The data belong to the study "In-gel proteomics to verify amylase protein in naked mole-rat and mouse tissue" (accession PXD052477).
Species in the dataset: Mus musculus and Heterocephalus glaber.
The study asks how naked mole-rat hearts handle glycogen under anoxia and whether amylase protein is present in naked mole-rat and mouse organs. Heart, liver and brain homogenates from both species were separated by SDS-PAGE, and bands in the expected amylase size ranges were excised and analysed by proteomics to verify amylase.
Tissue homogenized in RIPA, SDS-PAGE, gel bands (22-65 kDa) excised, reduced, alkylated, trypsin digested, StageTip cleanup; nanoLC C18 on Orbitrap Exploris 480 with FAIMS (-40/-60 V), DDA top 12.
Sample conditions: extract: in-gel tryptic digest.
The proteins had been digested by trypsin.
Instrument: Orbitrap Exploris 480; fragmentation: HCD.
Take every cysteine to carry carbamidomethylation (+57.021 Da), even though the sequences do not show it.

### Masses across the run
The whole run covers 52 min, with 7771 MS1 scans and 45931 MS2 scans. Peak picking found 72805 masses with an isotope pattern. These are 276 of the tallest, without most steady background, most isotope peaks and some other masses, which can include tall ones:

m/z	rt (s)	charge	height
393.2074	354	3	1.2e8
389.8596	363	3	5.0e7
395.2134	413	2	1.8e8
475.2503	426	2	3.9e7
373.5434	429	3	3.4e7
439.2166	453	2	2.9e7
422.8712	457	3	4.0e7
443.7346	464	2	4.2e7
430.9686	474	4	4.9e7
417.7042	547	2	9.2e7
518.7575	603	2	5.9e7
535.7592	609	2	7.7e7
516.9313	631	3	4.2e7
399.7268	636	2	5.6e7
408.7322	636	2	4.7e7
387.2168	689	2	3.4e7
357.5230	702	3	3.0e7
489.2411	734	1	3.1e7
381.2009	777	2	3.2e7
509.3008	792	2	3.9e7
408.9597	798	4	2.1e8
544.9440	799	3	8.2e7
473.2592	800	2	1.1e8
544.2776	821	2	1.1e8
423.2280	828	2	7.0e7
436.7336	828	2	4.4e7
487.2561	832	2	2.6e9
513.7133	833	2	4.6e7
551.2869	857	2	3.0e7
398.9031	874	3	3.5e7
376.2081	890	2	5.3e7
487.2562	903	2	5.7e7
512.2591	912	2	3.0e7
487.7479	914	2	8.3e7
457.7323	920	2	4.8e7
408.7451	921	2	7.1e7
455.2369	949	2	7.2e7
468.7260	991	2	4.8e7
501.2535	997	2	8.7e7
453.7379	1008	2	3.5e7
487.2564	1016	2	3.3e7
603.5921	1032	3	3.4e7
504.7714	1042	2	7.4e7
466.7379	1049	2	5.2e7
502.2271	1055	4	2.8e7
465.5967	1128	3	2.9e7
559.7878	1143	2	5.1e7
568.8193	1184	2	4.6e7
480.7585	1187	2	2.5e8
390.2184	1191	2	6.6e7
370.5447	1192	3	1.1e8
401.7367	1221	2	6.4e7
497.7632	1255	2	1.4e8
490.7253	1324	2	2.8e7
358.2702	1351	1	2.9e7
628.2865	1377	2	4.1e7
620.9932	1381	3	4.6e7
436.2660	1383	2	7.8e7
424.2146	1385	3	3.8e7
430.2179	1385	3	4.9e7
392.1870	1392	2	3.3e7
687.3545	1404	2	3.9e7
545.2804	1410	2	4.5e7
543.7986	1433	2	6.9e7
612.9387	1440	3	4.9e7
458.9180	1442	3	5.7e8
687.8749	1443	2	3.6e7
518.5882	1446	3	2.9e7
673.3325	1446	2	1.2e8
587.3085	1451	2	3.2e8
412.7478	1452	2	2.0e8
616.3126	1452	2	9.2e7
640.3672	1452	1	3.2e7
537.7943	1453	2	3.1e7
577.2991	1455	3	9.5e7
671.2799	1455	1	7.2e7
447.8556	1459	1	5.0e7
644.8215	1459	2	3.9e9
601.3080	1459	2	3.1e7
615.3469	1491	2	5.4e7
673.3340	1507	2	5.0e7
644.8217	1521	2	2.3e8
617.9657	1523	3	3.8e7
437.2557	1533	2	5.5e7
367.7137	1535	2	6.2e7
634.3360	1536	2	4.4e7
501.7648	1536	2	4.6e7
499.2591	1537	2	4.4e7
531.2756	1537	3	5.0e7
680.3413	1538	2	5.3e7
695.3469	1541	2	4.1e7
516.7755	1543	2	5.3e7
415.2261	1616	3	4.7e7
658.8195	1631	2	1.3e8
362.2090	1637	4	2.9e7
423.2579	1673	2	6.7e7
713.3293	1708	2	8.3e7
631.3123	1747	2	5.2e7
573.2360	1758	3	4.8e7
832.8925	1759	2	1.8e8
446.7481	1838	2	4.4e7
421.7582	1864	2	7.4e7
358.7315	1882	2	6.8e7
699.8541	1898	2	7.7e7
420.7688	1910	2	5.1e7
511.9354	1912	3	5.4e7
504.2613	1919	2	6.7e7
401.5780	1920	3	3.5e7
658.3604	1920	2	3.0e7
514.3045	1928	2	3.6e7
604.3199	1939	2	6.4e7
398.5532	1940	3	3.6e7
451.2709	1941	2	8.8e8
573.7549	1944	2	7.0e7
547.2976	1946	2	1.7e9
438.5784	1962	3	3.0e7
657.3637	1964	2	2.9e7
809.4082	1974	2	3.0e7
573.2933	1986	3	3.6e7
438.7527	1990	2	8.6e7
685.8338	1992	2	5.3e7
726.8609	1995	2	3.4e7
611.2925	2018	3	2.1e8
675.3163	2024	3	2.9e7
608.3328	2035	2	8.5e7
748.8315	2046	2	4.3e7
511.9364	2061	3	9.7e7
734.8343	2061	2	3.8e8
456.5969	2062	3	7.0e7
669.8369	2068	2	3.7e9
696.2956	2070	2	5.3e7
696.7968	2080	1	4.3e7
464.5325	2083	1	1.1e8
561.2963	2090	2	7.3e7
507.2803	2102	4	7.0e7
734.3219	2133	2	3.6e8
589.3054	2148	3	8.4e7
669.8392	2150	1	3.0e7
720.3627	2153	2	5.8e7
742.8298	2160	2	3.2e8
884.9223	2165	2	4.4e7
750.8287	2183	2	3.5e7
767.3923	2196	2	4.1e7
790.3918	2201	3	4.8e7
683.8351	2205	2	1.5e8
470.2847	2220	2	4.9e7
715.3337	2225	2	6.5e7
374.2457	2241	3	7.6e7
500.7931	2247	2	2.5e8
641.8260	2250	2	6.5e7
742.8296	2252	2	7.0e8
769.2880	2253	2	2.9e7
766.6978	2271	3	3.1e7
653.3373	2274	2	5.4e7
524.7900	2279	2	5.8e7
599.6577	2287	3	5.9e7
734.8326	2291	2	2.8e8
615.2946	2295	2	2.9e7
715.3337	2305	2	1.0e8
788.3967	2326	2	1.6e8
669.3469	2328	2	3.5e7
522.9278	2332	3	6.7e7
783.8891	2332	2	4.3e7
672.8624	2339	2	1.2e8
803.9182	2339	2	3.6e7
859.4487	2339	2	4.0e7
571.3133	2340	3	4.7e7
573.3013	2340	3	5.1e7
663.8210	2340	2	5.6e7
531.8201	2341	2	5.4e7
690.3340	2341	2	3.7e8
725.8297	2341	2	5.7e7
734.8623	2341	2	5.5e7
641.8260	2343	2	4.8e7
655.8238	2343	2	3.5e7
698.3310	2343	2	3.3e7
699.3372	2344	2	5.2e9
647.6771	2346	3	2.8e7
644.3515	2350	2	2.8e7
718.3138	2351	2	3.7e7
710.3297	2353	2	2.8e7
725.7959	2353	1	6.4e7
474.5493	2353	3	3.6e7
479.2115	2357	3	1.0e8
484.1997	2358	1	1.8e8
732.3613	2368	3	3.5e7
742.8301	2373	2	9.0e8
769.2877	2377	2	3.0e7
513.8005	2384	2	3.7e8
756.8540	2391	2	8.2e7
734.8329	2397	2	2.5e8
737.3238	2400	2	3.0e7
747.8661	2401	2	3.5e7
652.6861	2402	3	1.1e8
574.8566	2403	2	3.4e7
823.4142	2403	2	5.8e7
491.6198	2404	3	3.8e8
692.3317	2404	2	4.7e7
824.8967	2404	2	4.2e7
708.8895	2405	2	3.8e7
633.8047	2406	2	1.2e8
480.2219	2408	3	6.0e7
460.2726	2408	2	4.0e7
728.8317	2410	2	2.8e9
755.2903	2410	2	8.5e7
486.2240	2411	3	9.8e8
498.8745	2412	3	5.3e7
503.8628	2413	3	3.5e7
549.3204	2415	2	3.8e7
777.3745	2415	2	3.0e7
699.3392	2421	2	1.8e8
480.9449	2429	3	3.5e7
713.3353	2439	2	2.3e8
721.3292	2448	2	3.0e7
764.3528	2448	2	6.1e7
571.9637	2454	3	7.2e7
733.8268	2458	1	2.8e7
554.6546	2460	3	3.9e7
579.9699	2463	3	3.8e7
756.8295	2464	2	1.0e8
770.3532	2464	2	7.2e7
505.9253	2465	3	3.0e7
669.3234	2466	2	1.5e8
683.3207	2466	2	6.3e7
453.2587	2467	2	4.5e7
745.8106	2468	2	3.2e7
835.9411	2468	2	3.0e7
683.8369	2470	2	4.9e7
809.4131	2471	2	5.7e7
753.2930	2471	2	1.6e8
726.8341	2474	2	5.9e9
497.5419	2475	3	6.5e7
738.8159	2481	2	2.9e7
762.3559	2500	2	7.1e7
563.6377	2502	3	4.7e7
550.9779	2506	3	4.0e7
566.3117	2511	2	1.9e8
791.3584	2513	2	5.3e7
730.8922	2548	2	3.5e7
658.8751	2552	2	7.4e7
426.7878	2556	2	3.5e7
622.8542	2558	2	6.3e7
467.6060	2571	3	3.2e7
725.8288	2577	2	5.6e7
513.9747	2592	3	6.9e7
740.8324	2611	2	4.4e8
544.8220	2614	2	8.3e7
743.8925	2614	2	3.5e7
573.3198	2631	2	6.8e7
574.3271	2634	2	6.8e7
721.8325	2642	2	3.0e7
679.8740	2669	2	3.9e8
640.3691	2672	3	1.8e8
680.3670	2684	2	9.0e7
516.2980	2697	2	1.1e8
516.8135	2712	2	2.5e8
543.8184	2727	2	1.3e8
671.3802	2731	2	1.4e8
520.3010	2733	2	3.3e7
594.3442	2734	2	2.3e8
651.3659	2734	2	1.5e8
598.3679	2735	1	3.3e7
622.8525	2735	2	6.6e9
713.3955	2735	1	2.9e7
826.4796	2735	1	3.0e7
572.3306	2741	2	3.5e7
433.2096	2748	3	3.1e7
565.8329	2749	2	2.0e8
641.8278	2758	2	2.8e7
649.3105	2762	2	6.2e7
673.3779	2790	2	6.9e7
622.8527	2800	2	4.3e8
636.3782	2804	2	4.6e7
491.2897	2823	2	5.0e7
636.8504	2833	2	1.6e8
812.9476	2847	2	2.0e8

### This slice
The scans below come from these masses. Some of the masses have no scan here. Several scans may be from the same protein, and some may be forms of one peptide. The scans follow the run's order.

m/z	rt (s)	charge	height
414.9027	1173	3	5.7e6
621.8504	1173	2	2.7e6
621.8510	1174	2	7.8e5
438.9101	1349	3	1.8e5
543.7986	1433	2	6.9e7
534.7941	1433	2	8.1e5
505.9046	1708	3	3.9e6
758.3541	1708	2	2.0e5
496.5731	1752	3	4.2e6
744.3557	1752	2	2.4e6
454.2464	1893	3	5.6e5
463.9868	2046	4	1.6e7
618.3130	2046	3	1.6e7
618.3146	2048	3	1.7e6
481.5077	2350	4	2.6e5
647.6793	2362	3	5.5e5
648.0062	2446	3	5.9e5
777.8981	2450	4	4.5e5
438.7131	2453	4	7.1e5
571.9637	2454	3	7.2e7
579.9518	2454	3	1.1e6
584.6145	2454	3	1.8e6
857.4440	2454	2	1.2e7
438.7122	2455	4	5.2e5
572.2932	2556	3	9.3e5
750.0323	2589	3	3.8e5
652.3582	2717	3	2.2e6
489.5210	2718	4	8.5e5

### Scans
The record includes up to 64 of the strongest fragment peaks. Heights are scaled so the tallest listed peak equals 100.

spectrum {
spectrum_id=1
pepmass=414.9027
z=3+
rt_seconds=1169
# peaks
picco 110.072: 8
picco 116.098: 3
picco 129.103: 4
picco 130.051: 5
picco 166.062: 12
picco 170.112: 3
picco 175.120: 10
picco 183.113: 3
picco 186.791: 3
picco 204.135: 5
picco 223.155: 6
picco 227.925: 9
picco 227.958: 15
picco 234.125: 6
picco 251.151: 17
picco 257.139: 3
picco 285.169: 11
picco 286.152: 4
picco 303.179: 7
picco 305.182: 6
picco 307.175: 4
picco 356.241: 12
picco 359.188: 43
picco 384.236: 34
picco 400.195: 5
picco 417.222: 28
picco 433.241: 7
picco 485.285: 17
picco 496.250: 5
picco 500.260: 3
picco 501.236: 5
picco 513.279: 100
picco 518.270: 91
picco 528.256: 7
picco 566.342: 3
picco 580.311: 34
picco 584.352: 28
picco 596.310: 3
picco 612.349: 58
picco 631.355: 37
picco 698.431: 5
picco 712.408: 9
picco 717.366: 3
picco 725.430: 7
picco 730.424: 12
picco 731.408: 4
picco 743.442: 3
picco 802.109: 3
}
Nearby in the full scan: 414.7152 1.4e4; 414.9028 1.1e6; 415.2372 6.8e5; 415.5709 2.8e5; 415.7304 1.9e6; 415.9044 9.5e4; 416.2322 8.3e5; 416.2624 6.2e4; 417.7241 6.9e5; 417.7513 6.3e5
Peptide call: RQVEVLTNQR - 0.99
Peak assignments: [(513.279, "b4+"), (518.270, "y4+"), (612.349, "b5+"), (631.355, "y5+"), (384.236, "b3+"), (417.222, "y3+"), (584.352, "a5+"), (485.285, "a4+"), (356.241, "a3+"), (730.424, "y6+"), (285.169, "b2+"), (175.120, "y1+"), (712.408, "y6-H2O+"), (303.179, "y2+"), (725.430, "b6+"), (400.195, "y3-NH3+"), (496.250, "b4-NH3+"), (286.152, "y2-NH3+"), (307.175, "y5-H2O++"), (500.260, "y4-H2O+")]
Likely interfering peptide: IHFGATGK/2 at m/z 415.73, with y2+ 204.135, b2+ 251.151, y3+ 305.182, y5+ 433.241, y6+ 580.311, y7+ 717.366

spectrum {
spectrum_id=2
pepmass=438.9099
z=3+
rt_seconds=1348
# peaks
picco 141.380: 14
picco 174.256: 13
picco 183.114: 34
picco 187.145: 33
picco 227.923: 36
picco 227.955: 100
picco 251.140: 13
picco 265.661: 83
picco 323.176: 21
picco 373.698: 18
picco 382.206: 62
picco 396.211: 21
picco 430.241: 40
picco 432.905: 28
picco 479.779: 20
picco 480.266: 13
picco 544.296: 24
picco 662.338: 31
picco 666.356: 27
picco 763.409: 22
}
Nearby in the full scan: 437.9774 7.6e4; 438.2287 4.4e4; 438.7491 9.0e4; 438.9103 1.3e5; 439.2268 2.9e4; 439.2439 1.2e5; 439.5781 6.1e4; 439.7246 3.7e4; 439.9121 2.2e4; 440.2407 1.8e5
Peptide call: QVEVLTN[+0.9840]QRAR - 0.90; QVEVLTNQ[+0.9840]RAR - 0.05
Peak assignments (top candidate): [(265.661, "y4++"), (430.241, "y7++"), (432.905, "precursor-H2O+++"), (544.296, "y9++"), (323.176, "y5++"), (479.779, "y8++"), (373.698, "y6++")]

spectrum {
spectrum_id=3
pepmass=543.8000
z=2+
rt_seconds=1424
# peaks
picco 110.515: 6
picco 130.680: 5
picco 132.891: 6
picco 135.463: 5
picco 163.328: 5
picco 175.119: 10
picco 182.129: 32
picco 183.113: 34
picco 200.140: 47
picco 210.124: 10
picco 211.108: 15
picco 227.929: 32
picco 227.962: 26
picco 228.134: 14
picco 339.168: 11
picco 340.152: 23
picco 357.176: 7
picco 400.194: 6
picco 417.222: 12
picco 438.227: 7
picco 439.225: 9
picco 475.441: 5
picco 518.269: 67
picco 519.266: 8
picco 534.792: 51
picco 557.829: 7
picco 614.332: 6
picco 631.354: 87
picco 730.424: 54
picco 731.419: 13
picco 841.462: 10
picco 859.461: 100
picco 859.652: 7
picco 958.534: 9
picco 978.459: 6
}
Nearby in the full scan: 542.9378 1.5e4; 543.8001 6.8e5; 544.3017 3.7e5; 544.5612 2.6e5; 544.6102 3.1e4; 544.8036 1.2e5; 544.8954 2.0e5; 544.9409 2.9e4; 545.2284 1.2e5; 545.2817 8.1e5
Against scan 1, the neutral mass is about 156.10 Da lighter. Shared peaks include scan 1's y1+, y3+, y4+, y5+ and y6+. Shifted by that mass: that scan's b3+ to 228.134 (b2+ here), b4+ to 357.176 (b3+ here).
Peptide call: QVEVLTNQR - 0.99
Peak assignments: [(859.461, "y7+"), (631.354, "y5+"), (518.269, "y4+"), (730.424, "y6+"), (534.792, "precursor-H2O++"), (200.140, "a2+"), (340.152, "b3-NH3+"), (211.108, "b2-NH3+"), (228.134, "b2+"), (417.222, "y3+"), (339.168, "b3-H2O+"), (841.462, "y7-H2O+"), (175.119, "y1+"), (210.124, "b2-H2O+"), (958.534, "y8+"), (439.225, "b4-NH3+"), (357.176, "b3+"), (614.332, "y5-NH3+"), (400.194, "y3-NH3+")]

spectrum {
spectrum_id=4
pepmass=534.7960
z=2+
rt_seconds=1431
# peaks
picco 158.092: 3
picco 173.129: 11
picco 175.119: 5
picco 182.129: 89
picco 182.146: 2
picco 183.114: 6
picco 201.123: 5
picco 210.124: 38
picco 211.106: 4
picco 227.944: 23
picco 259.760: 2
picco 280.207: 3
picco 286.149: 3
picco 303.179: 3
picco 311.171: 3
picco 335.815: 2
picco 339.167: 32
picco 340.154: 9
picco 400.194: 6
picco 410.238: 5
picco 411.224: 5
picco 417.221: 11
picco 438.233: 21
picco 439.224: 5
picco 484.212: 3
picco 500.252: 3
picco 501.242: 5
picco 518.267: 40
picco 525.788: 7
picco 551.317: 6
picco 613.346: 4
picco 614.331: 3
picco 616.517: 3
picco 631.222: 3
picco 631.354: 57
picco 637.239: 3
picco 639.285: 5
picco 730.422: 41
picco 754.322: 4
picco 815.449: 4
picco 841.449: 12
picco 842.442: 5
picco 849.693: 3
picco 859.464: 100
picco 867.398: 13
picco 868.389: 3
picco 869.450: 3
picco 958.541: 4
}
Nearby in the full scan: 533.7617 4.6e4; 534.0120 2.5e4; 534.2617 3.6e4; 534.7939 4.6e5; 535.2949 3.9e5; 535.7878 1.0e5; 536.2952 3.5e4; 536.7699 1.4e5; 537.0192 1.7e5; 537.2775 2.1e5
Peptide call: unknown

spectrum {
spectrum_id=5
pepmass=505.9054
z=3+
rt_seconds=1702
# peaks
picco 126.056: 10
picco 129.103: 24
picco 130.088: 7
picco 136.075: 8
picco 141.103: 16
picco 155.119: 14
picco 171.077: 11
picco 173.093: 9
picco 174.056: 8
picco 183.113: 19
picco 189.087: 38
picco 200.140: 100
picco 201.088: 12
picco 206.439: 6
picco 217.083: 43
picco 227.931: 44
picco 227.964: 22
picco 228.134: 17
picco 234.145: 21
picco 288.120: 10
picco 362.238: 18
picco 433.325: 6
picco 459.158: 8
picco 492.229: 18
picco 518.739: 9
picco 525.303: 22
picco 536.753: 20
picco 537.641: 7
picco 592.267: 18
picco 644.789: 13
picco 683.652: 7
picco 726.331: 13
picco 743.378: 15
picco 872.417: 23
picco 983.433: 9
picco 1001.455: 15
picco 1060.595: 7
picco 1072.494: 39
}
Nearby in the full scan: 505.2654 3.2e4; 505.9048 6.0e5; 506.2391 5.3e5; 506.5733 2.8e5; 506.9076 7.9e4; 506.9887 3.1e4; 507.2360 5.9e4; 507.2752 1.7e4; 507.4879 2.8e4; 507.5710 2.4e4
Peptide call: NISEAEEW[+31.9898]YKSK - 0.90
Peak assignments: [(200.140, "a2+"), (217.083, "internal SE"), (1072.494, "y8+"), (189.087, "internal SE-CO"), (129.103, "y1-H2O+"), (872.417, "y6+"), (525.303, "y4+"), (234.145, "y2+"), (536.753, "y8++"), (362.238, "y3+"), (492.229, "y7-H2O++"), (592.267, "y9-H2O++"), (228.134, "b2+"), (1001.455, "y7+"), (743.378, "y5+"), (644.789, "y10++"), (201.088, "internal EA"), (288.120, "internal SEA"), (173.093, "internal EA-CO"), (136.075, "Y immonium"), (130.088, "y1-NH3+")]

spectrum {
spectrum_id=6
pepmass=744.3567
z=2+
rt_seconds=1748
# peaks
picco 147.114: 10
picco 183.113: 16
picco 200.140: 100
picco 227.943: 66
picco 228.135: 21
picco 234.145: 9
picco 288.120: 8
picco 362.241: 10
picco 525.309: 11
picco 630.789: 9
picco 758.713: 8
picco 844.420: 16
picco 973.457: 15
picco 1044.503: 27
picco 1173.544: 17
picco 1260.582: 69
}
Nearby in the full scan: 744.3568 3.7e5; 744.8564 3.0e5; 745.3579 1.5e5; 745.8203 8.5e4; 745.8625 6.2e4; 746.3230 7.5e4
Compared with scan 5, the neutral mass is about 28.00 Da lighter. Recurring here: scan 5's b2+, y2+, y3+ and y4+. Shifted by that mass, divided by the ion's charge: scan 5's y6+ to 844.420, y7+ to 973.457, y8+ to 1044.503, y10++ to 630.789.
Peptide call: NISEAEEW[+3.9949]YKSK - 0.85; something else - 0.15
Peak assignments: [(200.140, "a2+"), (1260.582, "y10+"), (1044.503, "y8+"), (228.135, "b2+"), (1173.544, "y9+"), (844.420, "y6+"), (973.457, "y7+"), (525.309, "y4+"), (362.241, "y3+"), (147.114, "y1+"), (234.145, "y2+"), (630.789, "y10++"), (288.120, "internal SEA")]

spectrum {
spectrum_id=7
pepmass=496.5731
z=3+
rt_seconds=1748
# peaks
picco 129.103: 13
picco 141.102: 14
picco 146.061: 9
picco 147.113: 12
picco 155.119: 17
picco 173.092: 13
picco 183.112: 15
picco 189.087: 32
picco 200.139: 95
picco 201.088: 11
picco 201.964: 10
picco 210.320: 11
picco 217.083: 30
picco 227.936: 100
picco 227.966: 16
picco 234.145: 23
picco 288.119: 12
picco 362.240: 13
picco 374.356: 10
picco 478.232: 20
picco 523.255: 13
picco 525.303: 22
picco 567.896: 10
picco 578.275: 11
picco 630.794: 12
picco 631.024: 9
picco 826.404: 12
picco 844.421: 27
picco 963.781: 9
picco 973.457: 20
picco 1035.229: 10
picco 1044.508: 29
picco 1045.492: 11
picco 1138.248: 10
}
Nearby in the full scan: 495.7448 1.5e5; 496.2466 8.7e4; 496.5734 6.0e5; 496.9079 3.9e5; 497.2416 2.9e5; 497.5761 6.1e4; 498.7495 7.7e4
Same neutral mass as scan 6, at another charge and at about the same time. Shared peaks include scan 6's y1+, y2+, y3+, y4+, y6+, y7+, y8+ and y10++.
Peptide call: NISEAEEW[+3.9949]YKSK - 0.90
Peak assignments: [(200.139, "a2+"), (189.087, "internal SE-CO"), (217.083, "internal SE"), (1044.508, "y8+"), (844.421, "y6+"), (234.145, "y2+"), (525.303, "y4+"), (973.457, "y7+"), (478.232, "y7-H2O++"), (173.092, "internal EA-CO"), (129.103, "y1-H2O+"), (362.240, "y3+"), (147.113, "y1+"), (826.404, "y6-H2O+"), (630.794, "y10++"), (288.119, "internal SEA"), (201.088, "internal EA"), (578.275, "y9-H2O++")]

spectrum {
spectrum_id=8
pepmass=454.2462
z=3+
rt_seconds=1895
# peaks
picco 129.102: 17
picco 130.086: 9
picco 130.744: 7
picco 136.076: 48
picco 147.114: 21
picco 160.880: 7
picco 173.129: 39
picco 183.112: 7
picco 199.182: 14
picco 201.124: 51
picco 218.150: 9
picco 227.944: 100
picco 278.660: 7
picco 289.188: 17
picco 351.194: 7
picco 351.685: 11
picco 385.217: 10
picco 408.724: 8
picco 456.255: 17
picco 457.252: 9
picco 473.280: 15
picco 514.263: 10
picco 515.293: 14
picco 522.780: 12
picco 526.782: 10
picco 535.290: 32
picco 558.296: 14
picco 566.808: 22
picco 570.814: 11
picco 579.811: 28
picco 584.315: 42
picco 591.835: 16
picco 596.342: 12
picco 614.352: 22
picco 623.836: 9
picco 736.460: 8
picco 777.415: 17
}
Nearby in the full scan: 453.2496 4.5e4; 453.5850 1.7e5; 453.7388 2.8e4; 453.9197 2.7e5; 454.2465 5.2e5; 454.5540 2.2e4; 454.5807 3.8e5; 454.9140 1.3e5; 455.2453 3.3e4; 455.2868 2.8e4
Peptide call: DIRAQYET[-18.0106]IAAK - 0.65; DIRAQYE[-18.0106]TIAAK - 0.25
Peak assignments (top candidate): [(201.124, "a2+"), (136.076, "Y immonium"), (584.315, "b5+"), (614.352, "y6+"), (566.808, "y10++"), (147.114, "y1+"), (289.188, "y3+"), (456.255, "b4+"), (129.102, "y1-H2O+"), (777.415, "y7+"), (558.296, "y10-NH3++"), (596.342, "y6-H2O+"), (385.217, "b3+"), (130.086, "y1-NH3+"), (218.150, "y2+")]

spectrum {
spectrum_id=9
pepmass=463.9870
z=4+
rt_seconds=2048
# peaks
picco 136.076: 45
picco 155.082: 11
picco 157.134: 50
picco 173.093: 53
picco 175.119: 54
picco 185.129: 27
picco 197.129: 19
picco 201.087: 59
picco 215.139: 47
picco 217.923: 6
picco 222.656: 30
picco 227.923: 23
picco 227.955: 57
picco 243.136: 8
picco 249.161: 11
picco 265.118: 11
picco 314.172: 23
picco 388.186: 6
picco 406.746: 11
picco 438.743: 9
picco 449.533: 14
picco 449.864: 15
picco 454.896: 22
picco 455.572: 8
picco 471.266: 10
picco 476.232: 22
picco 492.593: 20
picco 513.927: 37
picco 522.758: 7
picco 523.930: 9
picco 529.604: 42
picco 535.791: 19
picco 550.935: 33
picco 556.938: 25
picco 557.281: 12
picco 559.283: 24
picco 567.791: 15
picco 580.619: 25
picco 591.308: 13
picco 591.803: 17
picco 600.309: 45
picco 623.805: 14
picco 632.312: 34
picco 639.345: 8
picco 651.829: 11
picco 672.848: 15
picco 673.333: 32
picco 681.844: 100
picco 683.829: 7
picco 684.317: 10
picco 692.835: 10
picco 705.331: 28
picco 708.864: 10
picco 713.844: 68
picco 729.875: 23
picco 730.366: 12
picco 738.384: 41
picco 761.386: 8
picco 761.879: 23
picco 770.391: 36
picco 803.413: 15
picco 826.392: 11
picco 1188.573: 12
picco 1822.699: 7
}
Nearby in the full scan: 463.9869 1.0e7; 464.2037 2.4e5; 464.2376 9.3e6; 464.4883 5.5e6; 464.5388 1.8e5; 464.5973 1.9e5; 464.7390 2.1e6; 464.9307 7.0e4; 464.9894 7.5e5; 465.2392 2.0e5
Peptide call: IAELYEEEM[+15.9949]RELRR - 0.99
Peak assignments: [(681.844, "y10-CH4SO++"), (713.844, "y10++"), (175.119, "y1+"), (157.134, "a2+"), (136.076, "Y immonium"), (600.309, "y9-CH4SO++"), (738.384, "y11-CH4SO++"), (513.927, "y11+++"), (770.391, "y11++"), (632.312, "y9++"), (222.656, "y3++"), (705.331, "y10-NH3++"), (185.129, "b2+"), (580.619, "y13+++"), (556.938, "y12+++"), (559.283, "y8-NH3++"), (314.172, "b3+"), (761.879, "y11-NH3++"), (476.232, "y10+++"), (535.791, "y8-CH4SO++"), (567.791, "y8++"), (623.805, "y9-NH3++"), (826.392, "y12-NH3++"), (406.746, "y6-CH4SO++"), (438.743, "y6++"), (761.386, "y11-H2O++")]

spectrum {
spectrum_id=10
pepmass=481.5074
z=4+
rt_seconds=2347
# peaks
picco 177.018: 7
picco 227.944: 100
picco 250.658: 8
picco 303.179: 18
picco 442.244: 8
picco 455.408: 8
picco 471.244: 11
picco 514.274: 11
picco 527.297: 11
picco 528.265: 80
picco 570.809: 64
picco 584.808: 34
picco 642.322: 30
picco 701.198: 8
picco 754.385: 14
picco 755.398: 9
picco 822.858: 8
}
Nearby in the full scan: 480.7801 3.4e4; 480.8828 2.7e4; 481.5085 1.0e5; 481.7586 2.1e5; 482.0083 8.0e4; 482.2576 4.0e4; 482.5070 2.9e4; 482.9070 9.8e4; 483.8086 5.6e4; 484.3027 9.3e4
Peptide call: ARVDVERDNLIDE[-18.0106]LQR - 0.60; ARVDVERDNLID[-18.0106]ELQR - 0.30
Peak assignments (top candidate): [(528.265, "b9++"), (584.808, "b10++"), (642.322, "y5+"), (303.179, "y2+"), (754.385, "b13++"), (471.244, "b8++"), (527.297, "y4+"), (755.398, "y6+"), (442.244, "b4+")]

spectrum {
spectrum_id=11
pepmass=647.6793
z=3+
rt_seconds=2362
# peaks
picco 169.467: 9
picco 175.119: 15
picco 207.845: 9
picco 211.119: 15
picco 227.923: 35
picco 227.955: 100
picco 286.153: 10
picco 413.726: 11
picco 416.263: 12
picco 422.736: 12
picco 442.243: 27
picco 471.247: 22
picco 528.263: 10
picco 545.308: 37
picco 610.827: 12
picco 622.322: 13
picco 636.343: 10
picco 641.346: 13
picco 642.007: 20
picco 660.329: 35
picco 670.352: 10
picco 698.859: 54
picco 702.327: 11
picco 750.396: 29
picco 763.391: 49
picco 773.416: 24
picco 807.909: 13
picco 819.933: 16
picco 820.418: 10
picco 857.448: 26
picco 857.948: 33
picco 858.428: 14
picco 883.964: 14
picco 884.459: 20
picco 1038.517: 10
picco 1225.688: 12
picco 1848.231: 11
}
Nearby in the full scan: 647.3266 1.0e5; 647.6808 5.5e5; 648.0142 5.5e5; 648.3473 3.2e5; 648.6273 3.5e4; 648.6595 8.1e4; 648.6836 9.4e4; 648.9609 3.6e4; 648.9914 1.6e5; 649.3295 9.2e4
Peptide call: ARVDVERDNLIDELQR - 0.99
Peak assignments: [(698.859, "b12++"), (763.391, "b13++"), (545.308, "y4+"), (660.329, "y5+"), (857.948, "y14++ M+1"), (750.396, "y12++"), (442.243, "b4+"), (857.448, "y14++"), (773.416, "y6+"), (471.247, "b8++"), (642.007, "precursor-NH3+++"), (884.459, "b15++ M+1"), (819.933, "b14++"), (211.119, "b2-NH3+"), (175.119, "y1+"), (883.964, "b15++"), (641.346, "b11++"), (807.909, "y13++"), (416.263, "y3+"), (413.726, "b7++"), (1038.517, "b9-NH3+"), (670.352, "b6+"), (286.153, "y2-NH3+"), (528.263, "b9++"), (636.343, "y10++")]

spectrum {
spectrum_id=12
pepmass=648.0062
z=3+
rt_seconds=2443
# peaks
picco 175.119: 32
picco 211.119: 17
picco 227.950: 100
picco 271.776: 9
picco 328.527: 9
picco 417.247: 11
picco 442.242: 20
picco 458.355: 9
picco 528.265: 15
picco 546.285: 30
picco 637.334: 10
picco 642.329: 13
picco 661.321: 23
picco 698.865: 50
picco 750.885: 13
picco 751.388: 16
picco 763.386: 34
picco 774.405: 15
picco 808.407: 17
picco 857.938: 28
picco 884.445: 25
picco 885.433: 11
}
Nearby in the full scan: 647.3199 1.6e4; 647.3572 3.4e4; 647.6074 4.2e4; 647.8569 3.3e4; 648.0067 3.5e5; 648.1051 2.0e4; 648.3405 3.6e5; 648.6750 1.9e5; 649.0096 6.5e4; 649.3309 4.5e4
Compared with scan 11, this peptide measures about 0.98 Da heavier. Shared peaks include that scan's b4+, b9++, b12++, b13++ and y1+. Shifted by that mass, divided by the ion's charge: scan 11's b15++ to 884.445, y3+ to 417.247, y4+ to 546.285, y5+ to 661.321, y6+ to 774.405.
Peptide call: ARVDVERDNLIDELQ[+0.9840]R - 0.98
Peak assignments: [(698.865, "b12++"), (763.386, "b13++"), (175.119, "y1+"), (546.285, "y4+"), (857.938, "y14++"), (884.445, "b15++"), (661.321, "y5+"), (442.242, "b4+"), (211.119, "b2-NH3+"), (808.407, "y13++"), (751.388, "y12++ M+1"), (528.265, "b9++"), (774.405, "y6+"), (642.329, "precursor-NH3+++"), (750.885, "y12++"), (417.247, "y3+")]

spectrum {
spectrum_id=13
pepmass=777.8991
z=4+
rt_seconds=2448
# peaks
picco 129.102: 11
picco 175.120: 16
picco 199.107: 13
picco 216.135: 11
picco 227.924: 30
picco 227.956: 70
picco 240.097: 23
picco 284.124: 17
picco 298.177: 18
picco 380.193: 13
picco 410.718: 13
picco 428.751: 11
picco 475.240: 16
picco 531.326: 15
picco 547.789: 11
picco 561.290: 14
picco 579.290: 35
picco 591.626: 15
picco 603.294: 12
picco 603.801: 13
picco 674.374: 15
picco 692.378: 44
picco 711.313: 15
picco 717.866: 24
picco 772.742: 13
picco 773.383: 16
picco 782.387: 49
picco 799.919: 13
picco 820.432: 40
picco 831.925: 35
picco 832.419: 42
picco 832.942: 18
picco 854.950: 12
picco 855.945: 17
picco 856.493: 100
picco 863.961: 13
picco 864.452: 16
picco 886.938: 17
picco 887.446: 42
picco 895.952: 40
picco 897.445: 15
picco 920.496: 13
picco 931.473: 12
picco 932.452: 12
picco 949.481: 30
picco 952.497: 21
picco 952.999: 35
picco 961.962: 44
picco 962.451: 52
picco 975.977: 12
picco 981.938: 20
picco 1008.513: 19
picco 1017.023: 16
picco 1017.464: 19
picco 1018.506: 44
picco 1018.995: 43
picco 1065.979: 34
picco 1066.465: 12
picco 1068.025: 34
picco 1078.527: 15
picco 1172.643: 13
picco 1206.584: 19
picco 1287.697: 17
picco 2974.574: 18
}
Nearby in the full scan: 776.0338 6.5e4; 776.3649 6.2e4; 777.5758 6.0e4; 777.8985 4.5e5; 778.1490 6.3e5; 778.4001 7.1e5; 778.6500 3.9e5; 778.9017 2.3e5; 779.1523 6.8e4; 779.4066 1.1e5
Peptide call: ELHAQLQEQQIQVEM[+15.9949]DTSKPDLTAALR - 0.99
Peak assignments: [(856.493, "y8+"), (782.387, "y14++"), (692.378, "b6+"), (887.446, "y16-NH3++"), (895.952, "y16++"), (820.432, "b7+"), (831.925, "y15++"), (579.290, "b5+"), (952.999, "y17++ M+1"), (949.481, "b8+"), (717.866, "y13++"), (952.497, "y17++"), (1287.697, "y12+"), (886.938, "y16-H2O++"), (475.240, "b8++"), (175.120, "y1+"), (773.383, "precursor-H2O++++"), (674.374, "b6-H2O+"), (531.326, "y5+"), (603.801, "b10++ M+1"), (920.496, "y17-CH4SO++"), (380.193, "b3+"), (799.919, "y15-CH4SO++"), (410.718, "b7++"), (931.473, "b8-H2O+"), (603.294, "b10++"), (932.452, "b8-NH3+"), (216.135, "internal SK"), (428.751, "y8++")]

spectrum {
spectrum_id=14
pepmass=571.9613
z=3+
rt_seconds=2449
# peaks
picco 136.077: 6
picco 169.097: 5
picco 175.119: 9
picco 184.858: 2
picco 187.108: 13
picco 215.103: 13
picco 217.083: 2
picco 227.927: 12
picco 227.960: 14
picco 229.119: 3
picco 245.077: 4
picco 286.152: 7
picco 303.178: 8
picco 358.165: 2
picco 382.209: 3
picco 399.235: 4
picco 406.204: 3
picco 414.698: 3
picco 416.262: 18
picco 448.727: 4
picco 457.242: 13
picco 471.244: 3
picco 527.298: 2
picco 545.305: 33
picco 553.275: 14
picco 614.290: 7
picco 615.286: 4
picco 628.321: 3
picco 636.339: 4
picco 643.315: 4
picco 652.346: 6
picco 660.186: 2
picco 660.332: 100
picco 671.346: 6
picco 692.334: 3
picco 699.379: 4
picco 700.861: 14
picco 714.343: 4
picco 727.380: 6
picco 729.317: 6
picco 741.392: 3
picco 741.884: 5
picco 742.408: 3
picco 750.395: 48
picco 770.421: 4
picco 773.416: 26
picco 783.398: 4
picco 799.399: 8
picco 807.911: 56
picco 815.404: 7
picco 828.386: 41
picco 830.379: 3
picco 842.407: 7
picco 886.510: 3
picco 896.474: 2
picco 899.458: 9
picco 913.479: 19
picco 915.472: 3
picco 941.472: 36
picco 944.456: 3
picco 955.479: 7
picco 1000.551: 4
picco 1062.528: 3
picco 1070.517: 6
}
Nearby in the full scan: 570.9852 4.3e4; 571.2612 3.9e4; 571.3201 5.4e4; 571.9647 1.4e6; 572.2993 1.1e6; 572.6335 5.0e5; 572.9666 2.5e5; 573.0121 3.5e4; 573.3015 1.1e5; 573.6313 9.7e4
Against scan 11, this peptide measures about 227.15 Da lighter. Recurring here: that scan's y1+, y3+, y4+, y5+, y6+, y10++, y12++ and y13++.
Peptide call: VDVERDNLIDELQR - 0.90
Peak assignments: [(660.332, "y5+"), (807.911, "y13++"), (750.395, "y12++"), (828.386, "b7+"), (941.472, "b8+"), (545.305, "y4+"), (773.416, "y6+"), (913.479, "a8+"), (416.262, "y3+"), (700.861, "y11++"), (215.103, "b2+"), (187.108, "a2+"), (175.119, "y1+"), (799.399, "y13-NH3++"), (303.178, "y2+"), (286.152, "y2-NH3+"), (741.884, "y12-NH3++"), (636.339, "y10++"), (399.235, "y3-NH3+"), (714.343, "b6+"), (245.077, "internal DE"), (1000.551, "y8+"), (414.698, "b7++"), (229.119, "internal VE"), (741.392, "y12-H2O++"), (471.244, "b8++"), (217.083, "internal DE-CO"), (527.298, "y4-H2O+")]

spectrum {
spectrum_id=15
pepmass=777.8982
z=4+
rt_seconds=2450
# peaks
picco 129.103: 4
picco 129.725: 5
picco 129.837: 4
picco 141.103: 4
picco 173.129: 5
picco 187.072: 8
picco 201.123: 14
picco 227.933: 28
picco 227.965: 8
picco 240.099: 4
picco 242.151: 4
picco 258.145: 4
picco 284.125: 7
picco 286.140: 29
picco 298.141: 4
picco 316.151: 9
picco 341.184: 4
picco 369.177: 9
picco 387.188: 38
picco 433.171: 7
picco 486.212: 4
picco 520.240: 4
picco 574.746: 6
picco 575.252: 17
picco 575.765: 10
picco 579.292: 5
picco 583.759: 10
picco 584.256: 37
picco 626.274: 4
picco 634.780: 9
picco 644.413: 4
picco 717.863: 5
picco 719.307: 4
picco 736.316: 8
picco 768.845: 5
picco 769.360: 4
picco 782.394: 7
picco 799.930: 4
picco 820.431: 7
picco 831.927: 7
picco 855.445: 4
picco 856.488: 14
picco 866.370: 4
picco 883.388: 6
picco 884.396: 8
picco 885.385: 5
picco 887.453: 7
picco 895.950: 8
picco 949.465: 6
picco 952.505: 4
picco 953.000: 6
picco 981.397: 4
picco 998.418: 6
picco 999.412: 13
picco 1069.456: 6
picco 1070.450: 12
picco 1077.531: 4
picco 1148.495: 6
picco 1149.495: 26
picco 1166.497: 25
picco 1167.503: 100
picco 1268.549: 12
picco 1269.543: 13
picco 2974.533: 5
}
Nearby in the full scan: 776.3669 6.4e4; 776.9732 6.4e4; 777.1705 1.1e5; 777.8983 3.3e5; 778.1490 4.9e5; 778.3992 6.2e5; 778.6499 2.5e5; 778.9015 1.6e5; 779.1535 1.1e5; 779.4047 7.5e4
The same precursor as scan 13 and at about the same time. Recurring here: that scan's b7+, b8+, y8+, y13++, y14++, y15++, y16++ and y17++.
Peptide call: ELHAQLQEQQIQVEM[+15.9949]DTSKPDLTAALR - 0.90
Peak assignments: [(856.488, "y8+"), (895.950, "y16++"), (782.394, "y14++"), (831.927, "y15++"), (887.453, "y16-NH3++"), (820.431, "b7+"), (949.465, "b8+"), (953.000, "y17++ M+1"), (579.292, "b5+"), (717.863, "y13++"), (1077.531, "b9+"), (952.505, "y17++"), (644.413, "y6+")]

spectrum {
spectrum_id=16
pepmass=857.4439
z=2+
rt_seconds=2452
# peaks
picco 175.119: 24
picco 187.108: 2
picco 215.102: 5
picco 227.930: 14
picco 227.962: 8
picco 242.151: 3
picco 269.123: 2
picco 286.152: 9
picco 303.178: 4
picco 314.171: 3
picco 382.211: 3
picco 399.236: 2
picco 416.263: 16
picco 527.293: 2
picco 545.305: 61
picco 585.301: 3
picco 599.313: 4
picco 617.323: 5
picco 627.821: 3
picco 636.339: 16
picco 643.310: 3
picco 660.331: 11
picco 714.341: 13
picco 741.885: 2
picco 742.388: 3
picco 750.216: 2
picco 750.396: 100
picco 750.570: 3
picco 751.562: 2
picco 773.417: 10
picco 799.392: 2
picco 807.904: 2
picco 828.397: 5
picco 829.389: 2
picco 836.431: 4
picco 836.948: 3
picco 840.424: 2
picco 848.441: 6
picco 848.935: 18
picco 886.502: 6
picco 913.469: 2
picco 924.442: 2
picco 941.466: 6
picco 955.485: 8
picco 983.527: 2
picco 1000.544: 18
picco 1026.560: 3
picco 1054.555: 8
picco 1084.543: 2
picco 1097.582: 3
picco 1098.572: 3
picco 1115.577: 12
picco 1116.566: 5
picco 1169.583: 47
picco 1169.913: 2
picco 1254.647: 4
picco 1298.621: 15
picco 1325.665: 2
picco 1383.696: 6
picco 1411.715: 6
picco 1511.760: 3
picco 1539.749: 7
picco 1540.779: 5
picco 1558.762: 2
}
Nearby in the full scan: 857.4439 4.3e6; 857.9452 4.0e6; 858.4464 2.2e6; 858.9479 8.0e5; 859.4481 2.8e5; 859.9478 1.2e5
The same neutral mass as scan 14, at another charge and at about the same time. Recurring here: scan 14's y3+, y4+, y5+, y6+, y8+, y10++, y12++ and y13++.
Peptide call: VDVERDNLIDELQR - 0.99
Peak assignments: [(750.396, "y12++"), (545.305, "y4+"), (1169.583, "b10+"), (175.119, "y1+"), (848.935, "precursor-NH3++"), (1000.544, "y8+"), (636.339, "y10++"), (416.263, "y3+"), (1298.621, "b11+"), (714.341, "b6+"), (1115.577, "y9+"), (660.331, "y5+"), (773.417, "y6+"), (286.152, "y2-NH3+"), (1054.555, "b9+"), (1539.749, "b13+"), (941.466, "b8+"), (1411.715, "b12+"), (1383.696, "y11-NH3+"), (848.441, "precursor-H2O++"), (886.502, "y7+"), (215.102, "b2+"), (828.397, "b7+"), (1254.647, "y10-NH3+"), (599.313, "b5+"), (303.178, "y2+"), (1026.560, "a9+"), (585.301, "b10++"), (627.821, "y10-NH3++"), (314.171, "b3+"), (643.310, "y5-NH3+"), (742.388, "y12-NH3++ M+1"), (242.151, "internal LQ"), (983.527, "y8-NH3+"), (399.236, "y3-NH3+"), (799.392, "y13-NH3++"), (807.904, "y13++"), (741.885, "y12-NH3++"), (187.108, "a2+"), (924.442, "b8-NH3+"), (527.293, "y4-H2O+")]

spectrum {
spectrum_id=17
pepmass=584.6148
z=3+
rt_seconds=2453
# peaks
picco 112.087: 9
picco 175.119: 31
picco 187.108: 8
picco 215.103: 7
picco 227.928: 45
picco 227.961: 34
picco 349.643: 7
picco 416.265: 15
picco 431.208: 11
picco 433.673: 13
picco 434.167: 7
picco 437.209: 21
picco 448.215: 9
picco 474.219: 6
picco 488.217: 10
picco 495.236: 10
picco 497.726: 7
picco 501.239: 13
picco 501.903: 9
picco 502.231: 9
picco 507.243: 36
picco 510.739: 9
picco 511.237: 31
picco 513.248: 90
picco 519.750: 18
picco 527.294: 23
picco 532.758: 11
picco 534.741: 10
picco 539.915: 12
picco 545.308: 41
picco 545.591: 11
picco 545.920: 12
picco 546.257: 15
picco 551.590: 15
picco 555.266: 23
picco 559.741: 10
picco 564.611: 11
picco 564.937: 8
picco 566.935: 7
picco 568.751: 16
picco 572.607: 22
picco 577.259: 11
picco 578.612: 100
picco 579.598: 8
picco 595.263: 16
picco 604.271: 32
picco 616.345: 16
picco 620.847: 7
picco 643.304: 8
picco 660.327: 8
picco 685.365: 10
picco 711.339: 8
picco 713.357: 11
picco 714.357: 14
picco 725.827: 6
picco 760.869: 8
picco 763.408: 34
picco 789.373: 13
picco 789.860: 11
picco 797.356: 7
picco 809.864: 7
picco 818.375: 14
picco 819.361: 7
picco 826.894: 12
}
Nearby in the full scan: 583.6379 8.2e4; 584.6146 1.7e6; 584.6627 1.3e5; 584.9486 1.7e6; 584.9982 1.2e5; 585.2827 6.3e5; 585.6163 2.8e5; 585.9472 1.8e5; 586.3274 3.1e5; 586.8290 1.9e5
Relative to scan 16, the neutral mass is about 37.95 Da heavier. Shared peaks include scan 16's b2+, y1+, y3+ and y4+. Shifted by that mass, divided by the ion's charge: that scan's b10++ to 604.271, y13++ to 826.894.
Peptide call: VDVERDNLIDELQR with a calcium ion in place of two protons (+37.947 Da) (unlocalised) - 0.90
Peak assignments: [(578.612, "precursor-H2O+++"), (513.248, "y12+++"), (545.308, "y4+"), (604.271, "b10++"), (511.237, "y8-NH3++"), (175.119, "y1+"), (527.294, "y4-H2O+"), (519.750, "y8++"), (568.751, "y9-NH3++"), (595.263, "b10-H2O++"), (416.265, "y3+"), (551.590, "y13+++"), (818.375, "y13-NH3++"), (789.373, "b13++"), (826.894, "y13++"), (577.259, "y9++"), (112.087, "R-NH3 immonium"), (510.739, "y8-H2O++"), (760.869, "y12-NH3++"), (187.108, "a2+"), (349.643, "y5++"), (215.103, "b2+")]

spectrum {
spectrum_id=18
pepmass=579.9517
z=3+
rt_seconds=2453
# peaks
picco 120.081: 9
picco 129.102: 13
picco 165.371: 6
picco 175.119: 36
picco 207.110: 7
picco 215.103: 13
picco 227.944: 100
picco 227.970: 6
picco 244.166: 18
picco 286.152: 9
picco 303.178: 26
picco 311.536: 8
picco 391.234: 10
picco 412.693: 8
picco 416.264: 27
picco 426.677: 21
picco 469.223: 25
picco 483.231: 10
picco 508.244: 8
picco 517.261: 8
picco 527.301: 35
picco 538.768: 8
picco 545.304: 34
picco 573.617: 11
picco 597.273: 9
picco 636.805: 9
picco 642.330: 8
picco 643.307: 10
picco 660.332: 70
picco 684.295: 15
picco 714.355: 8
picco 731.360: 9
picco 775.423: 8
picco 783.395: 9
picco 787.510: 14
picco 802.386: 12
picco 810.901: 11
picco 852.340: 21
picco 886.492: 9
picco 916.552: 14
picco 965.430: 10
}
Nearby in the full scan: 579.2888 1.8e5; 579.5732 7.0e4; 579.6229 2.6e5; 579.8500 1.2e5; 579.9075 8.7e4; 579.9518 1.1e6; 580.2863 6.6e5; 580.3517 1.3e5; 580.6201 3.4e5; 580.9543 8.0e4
Against scan 16, this peptide measures about 23.96 Da heavier. Recurring here: scan 16's b2+, y1+, y2+, y3+, y4+, y5+ and y7+. Moved by the same mass, divided by the ion's charge: that scan's b7+ to 852.340, b8+ to 965.430, b10++ to 597.273.
Peptide call: VDVERDNLIDELQR + an aluminium ion in place of three protons (+23.958 Da) (site open) - 0.90
Peak assignments: [(660.332, "y5+"), (175.119, "y1+"), (545.304, "y4+"), (416.264, "y3+"), (303.178, "y2+"), (426.677, "b7++"), (852.340, "b7+"), (215.103, "b2+"), (965.430, "b8+"), (643.307, "y5-NH3+"), (886.492, "y7+"), (286.152, "y2-NH3+"), (597.273, "b10++")]

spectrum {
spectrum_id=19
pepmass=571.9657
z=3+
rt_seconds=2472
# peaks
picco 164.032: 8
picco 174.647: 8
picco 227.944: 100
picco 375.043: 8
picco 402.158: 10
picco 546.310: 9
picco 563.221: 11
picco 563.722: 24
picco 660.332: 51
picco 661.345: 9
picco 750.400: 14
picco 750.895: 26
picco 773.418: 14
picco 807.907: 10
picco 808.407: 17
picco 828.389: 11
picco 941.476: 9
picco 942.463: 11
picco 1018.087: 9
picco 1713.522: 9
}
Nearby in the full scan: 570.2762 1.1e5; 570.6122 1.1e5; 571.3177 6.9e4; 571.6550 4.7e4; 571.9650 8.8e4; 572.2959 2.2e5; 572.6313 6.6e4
The same neutral mass as scan 16, in a different charge state and at about the same time. The peaks in common include scan 16's b7+, b8+, y5+, y6+, y12++ and y13++.
Peptide call: VDVERDNLIDELQR - 0.90
Peak assignments: [(660.332, "y5+"), (808.407, "y13++ M+1"), (750.400, "y12++"), (773.418, "y6+"), (828.389, "b7+"), (807.907, "y13++"), (941.476, "b8+")]

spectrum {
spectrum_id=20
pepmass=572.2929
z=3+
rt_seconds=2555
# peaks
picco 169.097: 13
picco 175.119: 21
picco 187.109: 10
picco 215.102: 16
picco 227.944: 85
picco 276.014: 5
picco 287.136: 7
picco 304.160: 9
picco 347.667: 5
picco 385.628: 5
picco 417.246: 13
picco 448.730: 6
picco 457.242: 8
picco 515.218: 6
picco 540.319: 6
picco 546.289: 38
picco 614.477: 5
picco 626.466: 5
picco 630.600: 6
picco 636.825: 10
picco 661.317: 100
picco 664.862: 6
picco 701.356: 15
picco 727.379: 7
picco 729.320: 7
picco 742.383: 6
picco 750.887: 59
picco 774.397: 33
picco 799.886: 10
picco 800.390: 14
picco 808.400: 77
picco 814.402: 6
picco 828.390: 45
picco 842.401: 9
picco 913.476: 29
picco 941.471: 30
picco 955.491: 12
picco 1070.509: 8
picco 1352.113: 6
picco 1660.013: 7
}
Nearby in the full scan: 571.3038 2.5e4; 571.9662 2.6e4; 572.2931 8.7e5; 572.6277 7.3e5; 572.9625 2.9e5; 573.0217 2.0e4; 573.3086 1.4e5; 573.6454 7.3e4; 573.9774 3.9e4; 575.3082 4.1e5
Compared with scan 19, the neutral mass is about 0.98 Da heavier. Shared peaks include scan 19's b7+ and b8+. Moved by the same mass, divided by the ion's charge: scan 19's y5+ to 661.317, y6+ to 774.397, y12++ to 750.887, y13++ to 808.400.
Peptide call: VDVERDNLIDELQ[+0.9840]R - 0.99
Peak assignments: [(661.317, "y5+"), (808.400, "y13++"), (750.887, "y12++"), (828.390, "b7+"), (546.289, "y4+"), (774.397, "y6+"), (941.471, "b8+"), (913.476, "a8+"), (175.119, "y1+"), (215.102, "b2+"), (701.356, "y11++"), (800.390, "a7+"), (417.246, "y3+"), (636.825, "y10++"), (187.109, "a2+"), (799.886, "y13-NH3++"), (304.160, "y2+"), (287.136, "y2-NH3+"), (742.383, "y12-NH3++"), (515.218, "internal ERDN")]

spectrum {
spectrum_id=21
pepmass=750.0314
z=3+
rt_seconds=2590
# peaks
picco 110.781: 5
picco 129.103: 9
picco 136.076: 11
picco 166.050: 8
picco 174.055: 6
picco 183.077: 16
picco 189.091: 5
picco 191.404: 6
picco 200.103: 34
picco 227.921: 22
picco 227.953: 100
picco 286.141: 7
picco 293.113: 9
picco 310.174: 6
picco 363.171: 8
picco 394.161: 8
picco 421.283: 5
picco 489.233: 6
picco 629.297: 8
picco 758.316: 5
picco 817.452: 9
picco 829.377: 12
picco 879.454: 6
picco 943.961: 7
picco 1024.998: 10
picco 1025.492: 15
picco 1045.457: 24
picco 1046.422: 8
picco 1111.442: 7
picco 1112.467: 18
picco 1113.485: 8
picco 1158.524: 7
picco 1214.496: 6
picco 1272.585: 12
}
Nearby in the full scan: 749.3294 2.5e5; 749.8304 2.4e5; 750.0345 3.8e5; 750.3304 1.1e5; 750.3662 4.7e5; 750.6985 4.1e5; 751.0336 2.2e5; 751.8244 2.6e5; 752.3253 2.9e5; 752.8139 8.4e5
Peptide call: AQYETIAAKNISEAEEW[+3.9949]YK - 0.40; something else - 0.60
Peak assignments: [(200.103, "b2+"), (1045.457, "y8+"), (183.077, "b2-NH3+"), (1025.492, "y17++ M+1"), (1272.585, "y10+"), (829.377, "y6+"), (136.076, "Y immonium"), (1024.998, "y17++"), (129.103, "y1-H2O+"), (363.171, "b3+"), (629.297, "y4+"), (394.161, "internal YET"), (1158.524, "y9+"), (310.174, "y2+")]

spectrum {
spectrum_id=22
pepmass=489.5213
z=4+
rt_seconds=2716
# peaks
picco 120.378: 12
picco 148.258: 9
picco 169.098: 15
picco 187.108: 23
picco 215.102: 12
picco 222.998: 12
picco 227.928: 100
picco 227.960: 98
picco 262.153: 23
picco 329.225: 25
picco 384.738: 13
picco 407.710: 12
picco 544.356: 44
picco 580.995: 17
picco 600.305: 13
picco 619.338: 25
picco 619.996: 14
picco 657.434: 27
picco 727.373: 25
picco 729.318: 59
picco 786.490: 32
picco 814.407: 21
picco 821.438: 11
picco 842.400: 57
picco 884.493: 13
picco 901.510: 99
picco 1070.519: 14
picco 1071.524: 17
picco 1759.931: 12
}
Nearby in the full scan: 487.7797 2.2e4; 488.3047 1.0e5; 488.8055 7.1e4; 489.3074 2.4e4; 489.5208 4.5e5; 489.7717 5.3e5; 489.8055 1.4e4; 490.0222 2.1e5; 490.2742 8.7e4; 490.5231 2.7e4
Against scan 16, this peptide measures about 241.18 Da heavier. Shared peaks include scan 16's b2+. Moved by the same mass: that scan's y2+ to 544.356 (y4+ here), y3+ to 657.434 (y5+ here), y4+ to 786.490 (y6+ here), y5+ to 901.510 (y7+ here).
Peptide call: VDVERDNLIDELQRLK - 0.90
Peak assignments: [(901.510, "y7+"), (544.356, "y4+"), (786.490, "y6+"), (657.434, "y5+"), (329.225, "y5++"), (619.338, "y15+++"), (187.108, "a2+"), (580.995, "y14+++"), (884.493, "y7-NH3+"), (384.738, "y6-H2O++"), (215.102, "b2+"), (821.438, "y13++")]

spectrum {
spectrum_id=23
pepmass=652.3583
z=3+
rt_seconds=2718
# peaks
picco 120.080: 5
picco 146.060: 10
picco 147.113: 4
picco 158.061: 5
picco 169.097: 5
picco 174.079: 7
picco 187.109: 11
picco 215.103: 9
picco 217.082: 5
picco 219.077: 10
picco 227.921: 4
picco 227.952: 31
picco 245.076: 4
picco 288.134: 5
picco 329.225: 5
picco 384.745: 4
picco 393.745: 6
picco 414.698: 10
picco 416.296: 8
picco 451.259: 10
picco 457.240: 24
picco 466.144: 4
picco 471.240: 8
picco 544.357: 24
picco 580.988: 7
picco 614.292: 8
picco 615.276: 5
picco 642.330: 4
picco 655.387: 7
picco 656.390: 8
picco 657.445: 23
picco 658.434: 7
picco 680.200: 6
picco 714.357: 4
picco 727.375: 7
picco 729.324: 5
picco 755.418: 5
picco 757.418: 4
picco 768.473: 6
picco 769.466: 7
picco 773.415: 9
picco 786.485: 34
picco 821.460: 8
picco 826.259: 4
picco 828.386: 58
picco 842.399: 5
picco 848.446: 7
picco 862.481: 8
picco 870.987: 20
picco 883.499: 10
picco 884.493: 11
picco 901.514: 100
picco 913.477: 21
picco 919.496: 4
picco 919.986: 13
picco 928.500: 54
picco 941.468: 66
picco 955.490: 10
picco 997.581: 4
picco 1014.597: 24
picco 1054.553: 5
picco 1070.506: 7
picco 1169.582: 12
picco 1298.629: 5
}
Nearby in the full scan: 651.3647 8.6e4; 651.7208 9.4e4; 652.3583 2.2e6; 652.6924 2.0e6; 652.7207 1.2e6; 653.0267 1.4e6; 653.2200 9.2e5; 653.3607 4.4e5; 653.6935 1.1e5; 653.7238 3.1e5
The same neutral mass as scan 22, at another charge and at about the same time. Shared peaks include that scan's b2+, y4+, y5+, y5++, y6+ and y7+.
Peptide call: VDVERDNLIDELQRLK - 0.99
Peak assignments: [(901.514, "y7+"), (941.468, "b8+"), (828.386, "b7+"), (928.500, "y15++"), (786.485, "y6+"), (1014.597, "y8+"), (544.357, "y4+"), (657.445, "y5+"), (913.477, "a8+"), (870.987, "y14++"), (919.986, "y15-NH3++"), (1169.582, "b10+"), (884.493, "y7-NH3+"), (187.109, "a2+"), (414.698, "b7++"), (451.259, "y7++"), (883.499, "y7-H2O+"), (215.103, "b2+"), (471.240, "b8++"), (821.460, "y13++"), (416.296, "y3+"), (862.481, "y14-NH3++"), (848.446, "b14++"), (769.466, "y6-NH3+"), (768.473, "y6-H2O+"), (393.745, "y6++"), (1054.553, "b9+"), (217.082, "internal DE-CO"), (329.225, "y5++"), (1298.629, "b11+"), (147.113, "y1+"), (384.745, "y6-H2O++"), (919.496, "y15-H2O++"), (245.076, "internal DE"), (997.581, "y8-NH3+")]

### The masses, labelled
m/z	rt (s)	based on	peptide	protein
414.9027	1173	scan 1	RQVEVLTNQR	Des
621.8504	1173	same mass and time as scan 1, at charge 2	RQVEVLTNQR	Des
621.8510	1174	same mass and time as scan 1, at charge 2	RQVEVLTNQR	Des
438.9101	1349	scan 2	QVEVLTN[+0.9840]QRAR (site uncertain)	Des
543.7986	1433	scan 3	QVEVLTNQR	Des
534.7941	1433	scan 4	unknown	-
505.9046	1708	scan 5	NISEAEEW[+31.9898]YKSK	Des
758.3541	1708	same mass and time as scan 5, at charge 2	NISEAEEW[+31.9898]YKSK	Des
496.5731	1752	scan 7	NISEAEEW[+3.9949]YKSK	Des
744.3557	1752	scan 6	NISEAEEW[+3.9949]YKSK	Des
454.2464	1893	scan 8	DIRAQYET[-18.0106]IAAK (site uncertain)	Des
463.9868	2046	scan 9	IAELYEEEM[+15.9949]RELRR	Des
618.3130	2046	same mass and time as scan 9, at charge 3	IAELYEEEM[+15.9949]RELRR	Des
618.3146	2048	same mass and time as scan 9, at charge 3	IAELYEEEM[+15.9949]RELRR	Des
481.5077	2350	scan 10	ARVDVERDNLIDE[-18.0106]LQR (site uncertain)	Des
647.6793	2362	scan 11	ARVDVERDNLIDELQR	Des
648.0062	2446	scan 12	ARVDVERDNLIDELQ[+0.9840]R	Des
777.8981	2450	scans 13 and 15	ELHAQLQEQQIQVEM[+15.9949]DTSKPDLTAALR	Des
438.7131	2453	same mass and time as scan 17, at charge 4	VDVERDNLIDELQR and a calcium ion in place of two protons (+37.947 Da), position not fixed by the fragments	Des
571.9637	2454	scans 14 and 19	VDVERDNLIDELQR	Des
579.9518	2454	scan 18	VDVERDNLIDELQR and an aluminium ion in place of three protons (+23.958 Da), position not fixed by the fragments	Des
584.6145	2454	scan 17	VDVERDNLIDELQR with a calcium ion in place of two protons (+37.947 Da); the site is not settled	Des
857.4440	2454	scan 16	VDVERDNLIDELQR	Des
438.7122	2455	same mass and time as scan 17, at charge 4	VDVERDNLIDELQR and a calcium ion in place of two protons (+37.947 Da), position not fixed by the fragments	Des
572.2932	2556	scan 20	VDVERDNLIDELQ[+0.9840]R	Des
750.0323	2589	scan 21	AQYETIAAKNISEAEEW[+3.9949]YK (only a guess)	Des, if the peptide is right
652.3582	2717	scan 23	VDVERDNLIDELQRLK	Des
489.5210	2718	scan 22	VDVERDNLIDELQRLK	Des

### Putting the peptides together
- Scans 1, 2, 3, 5, 6, 7, 8, 9, 10, 11, 12, 13, 14, 15, 16, 17, 18, 19, 20, 22 and 23: 10 peptides of Desmin (Des, A0AAX6Q466, Heterocephalus glaber). These scans cover residues 150-190 and 248-298 of its 469 residues. Scan 21 may belong here too.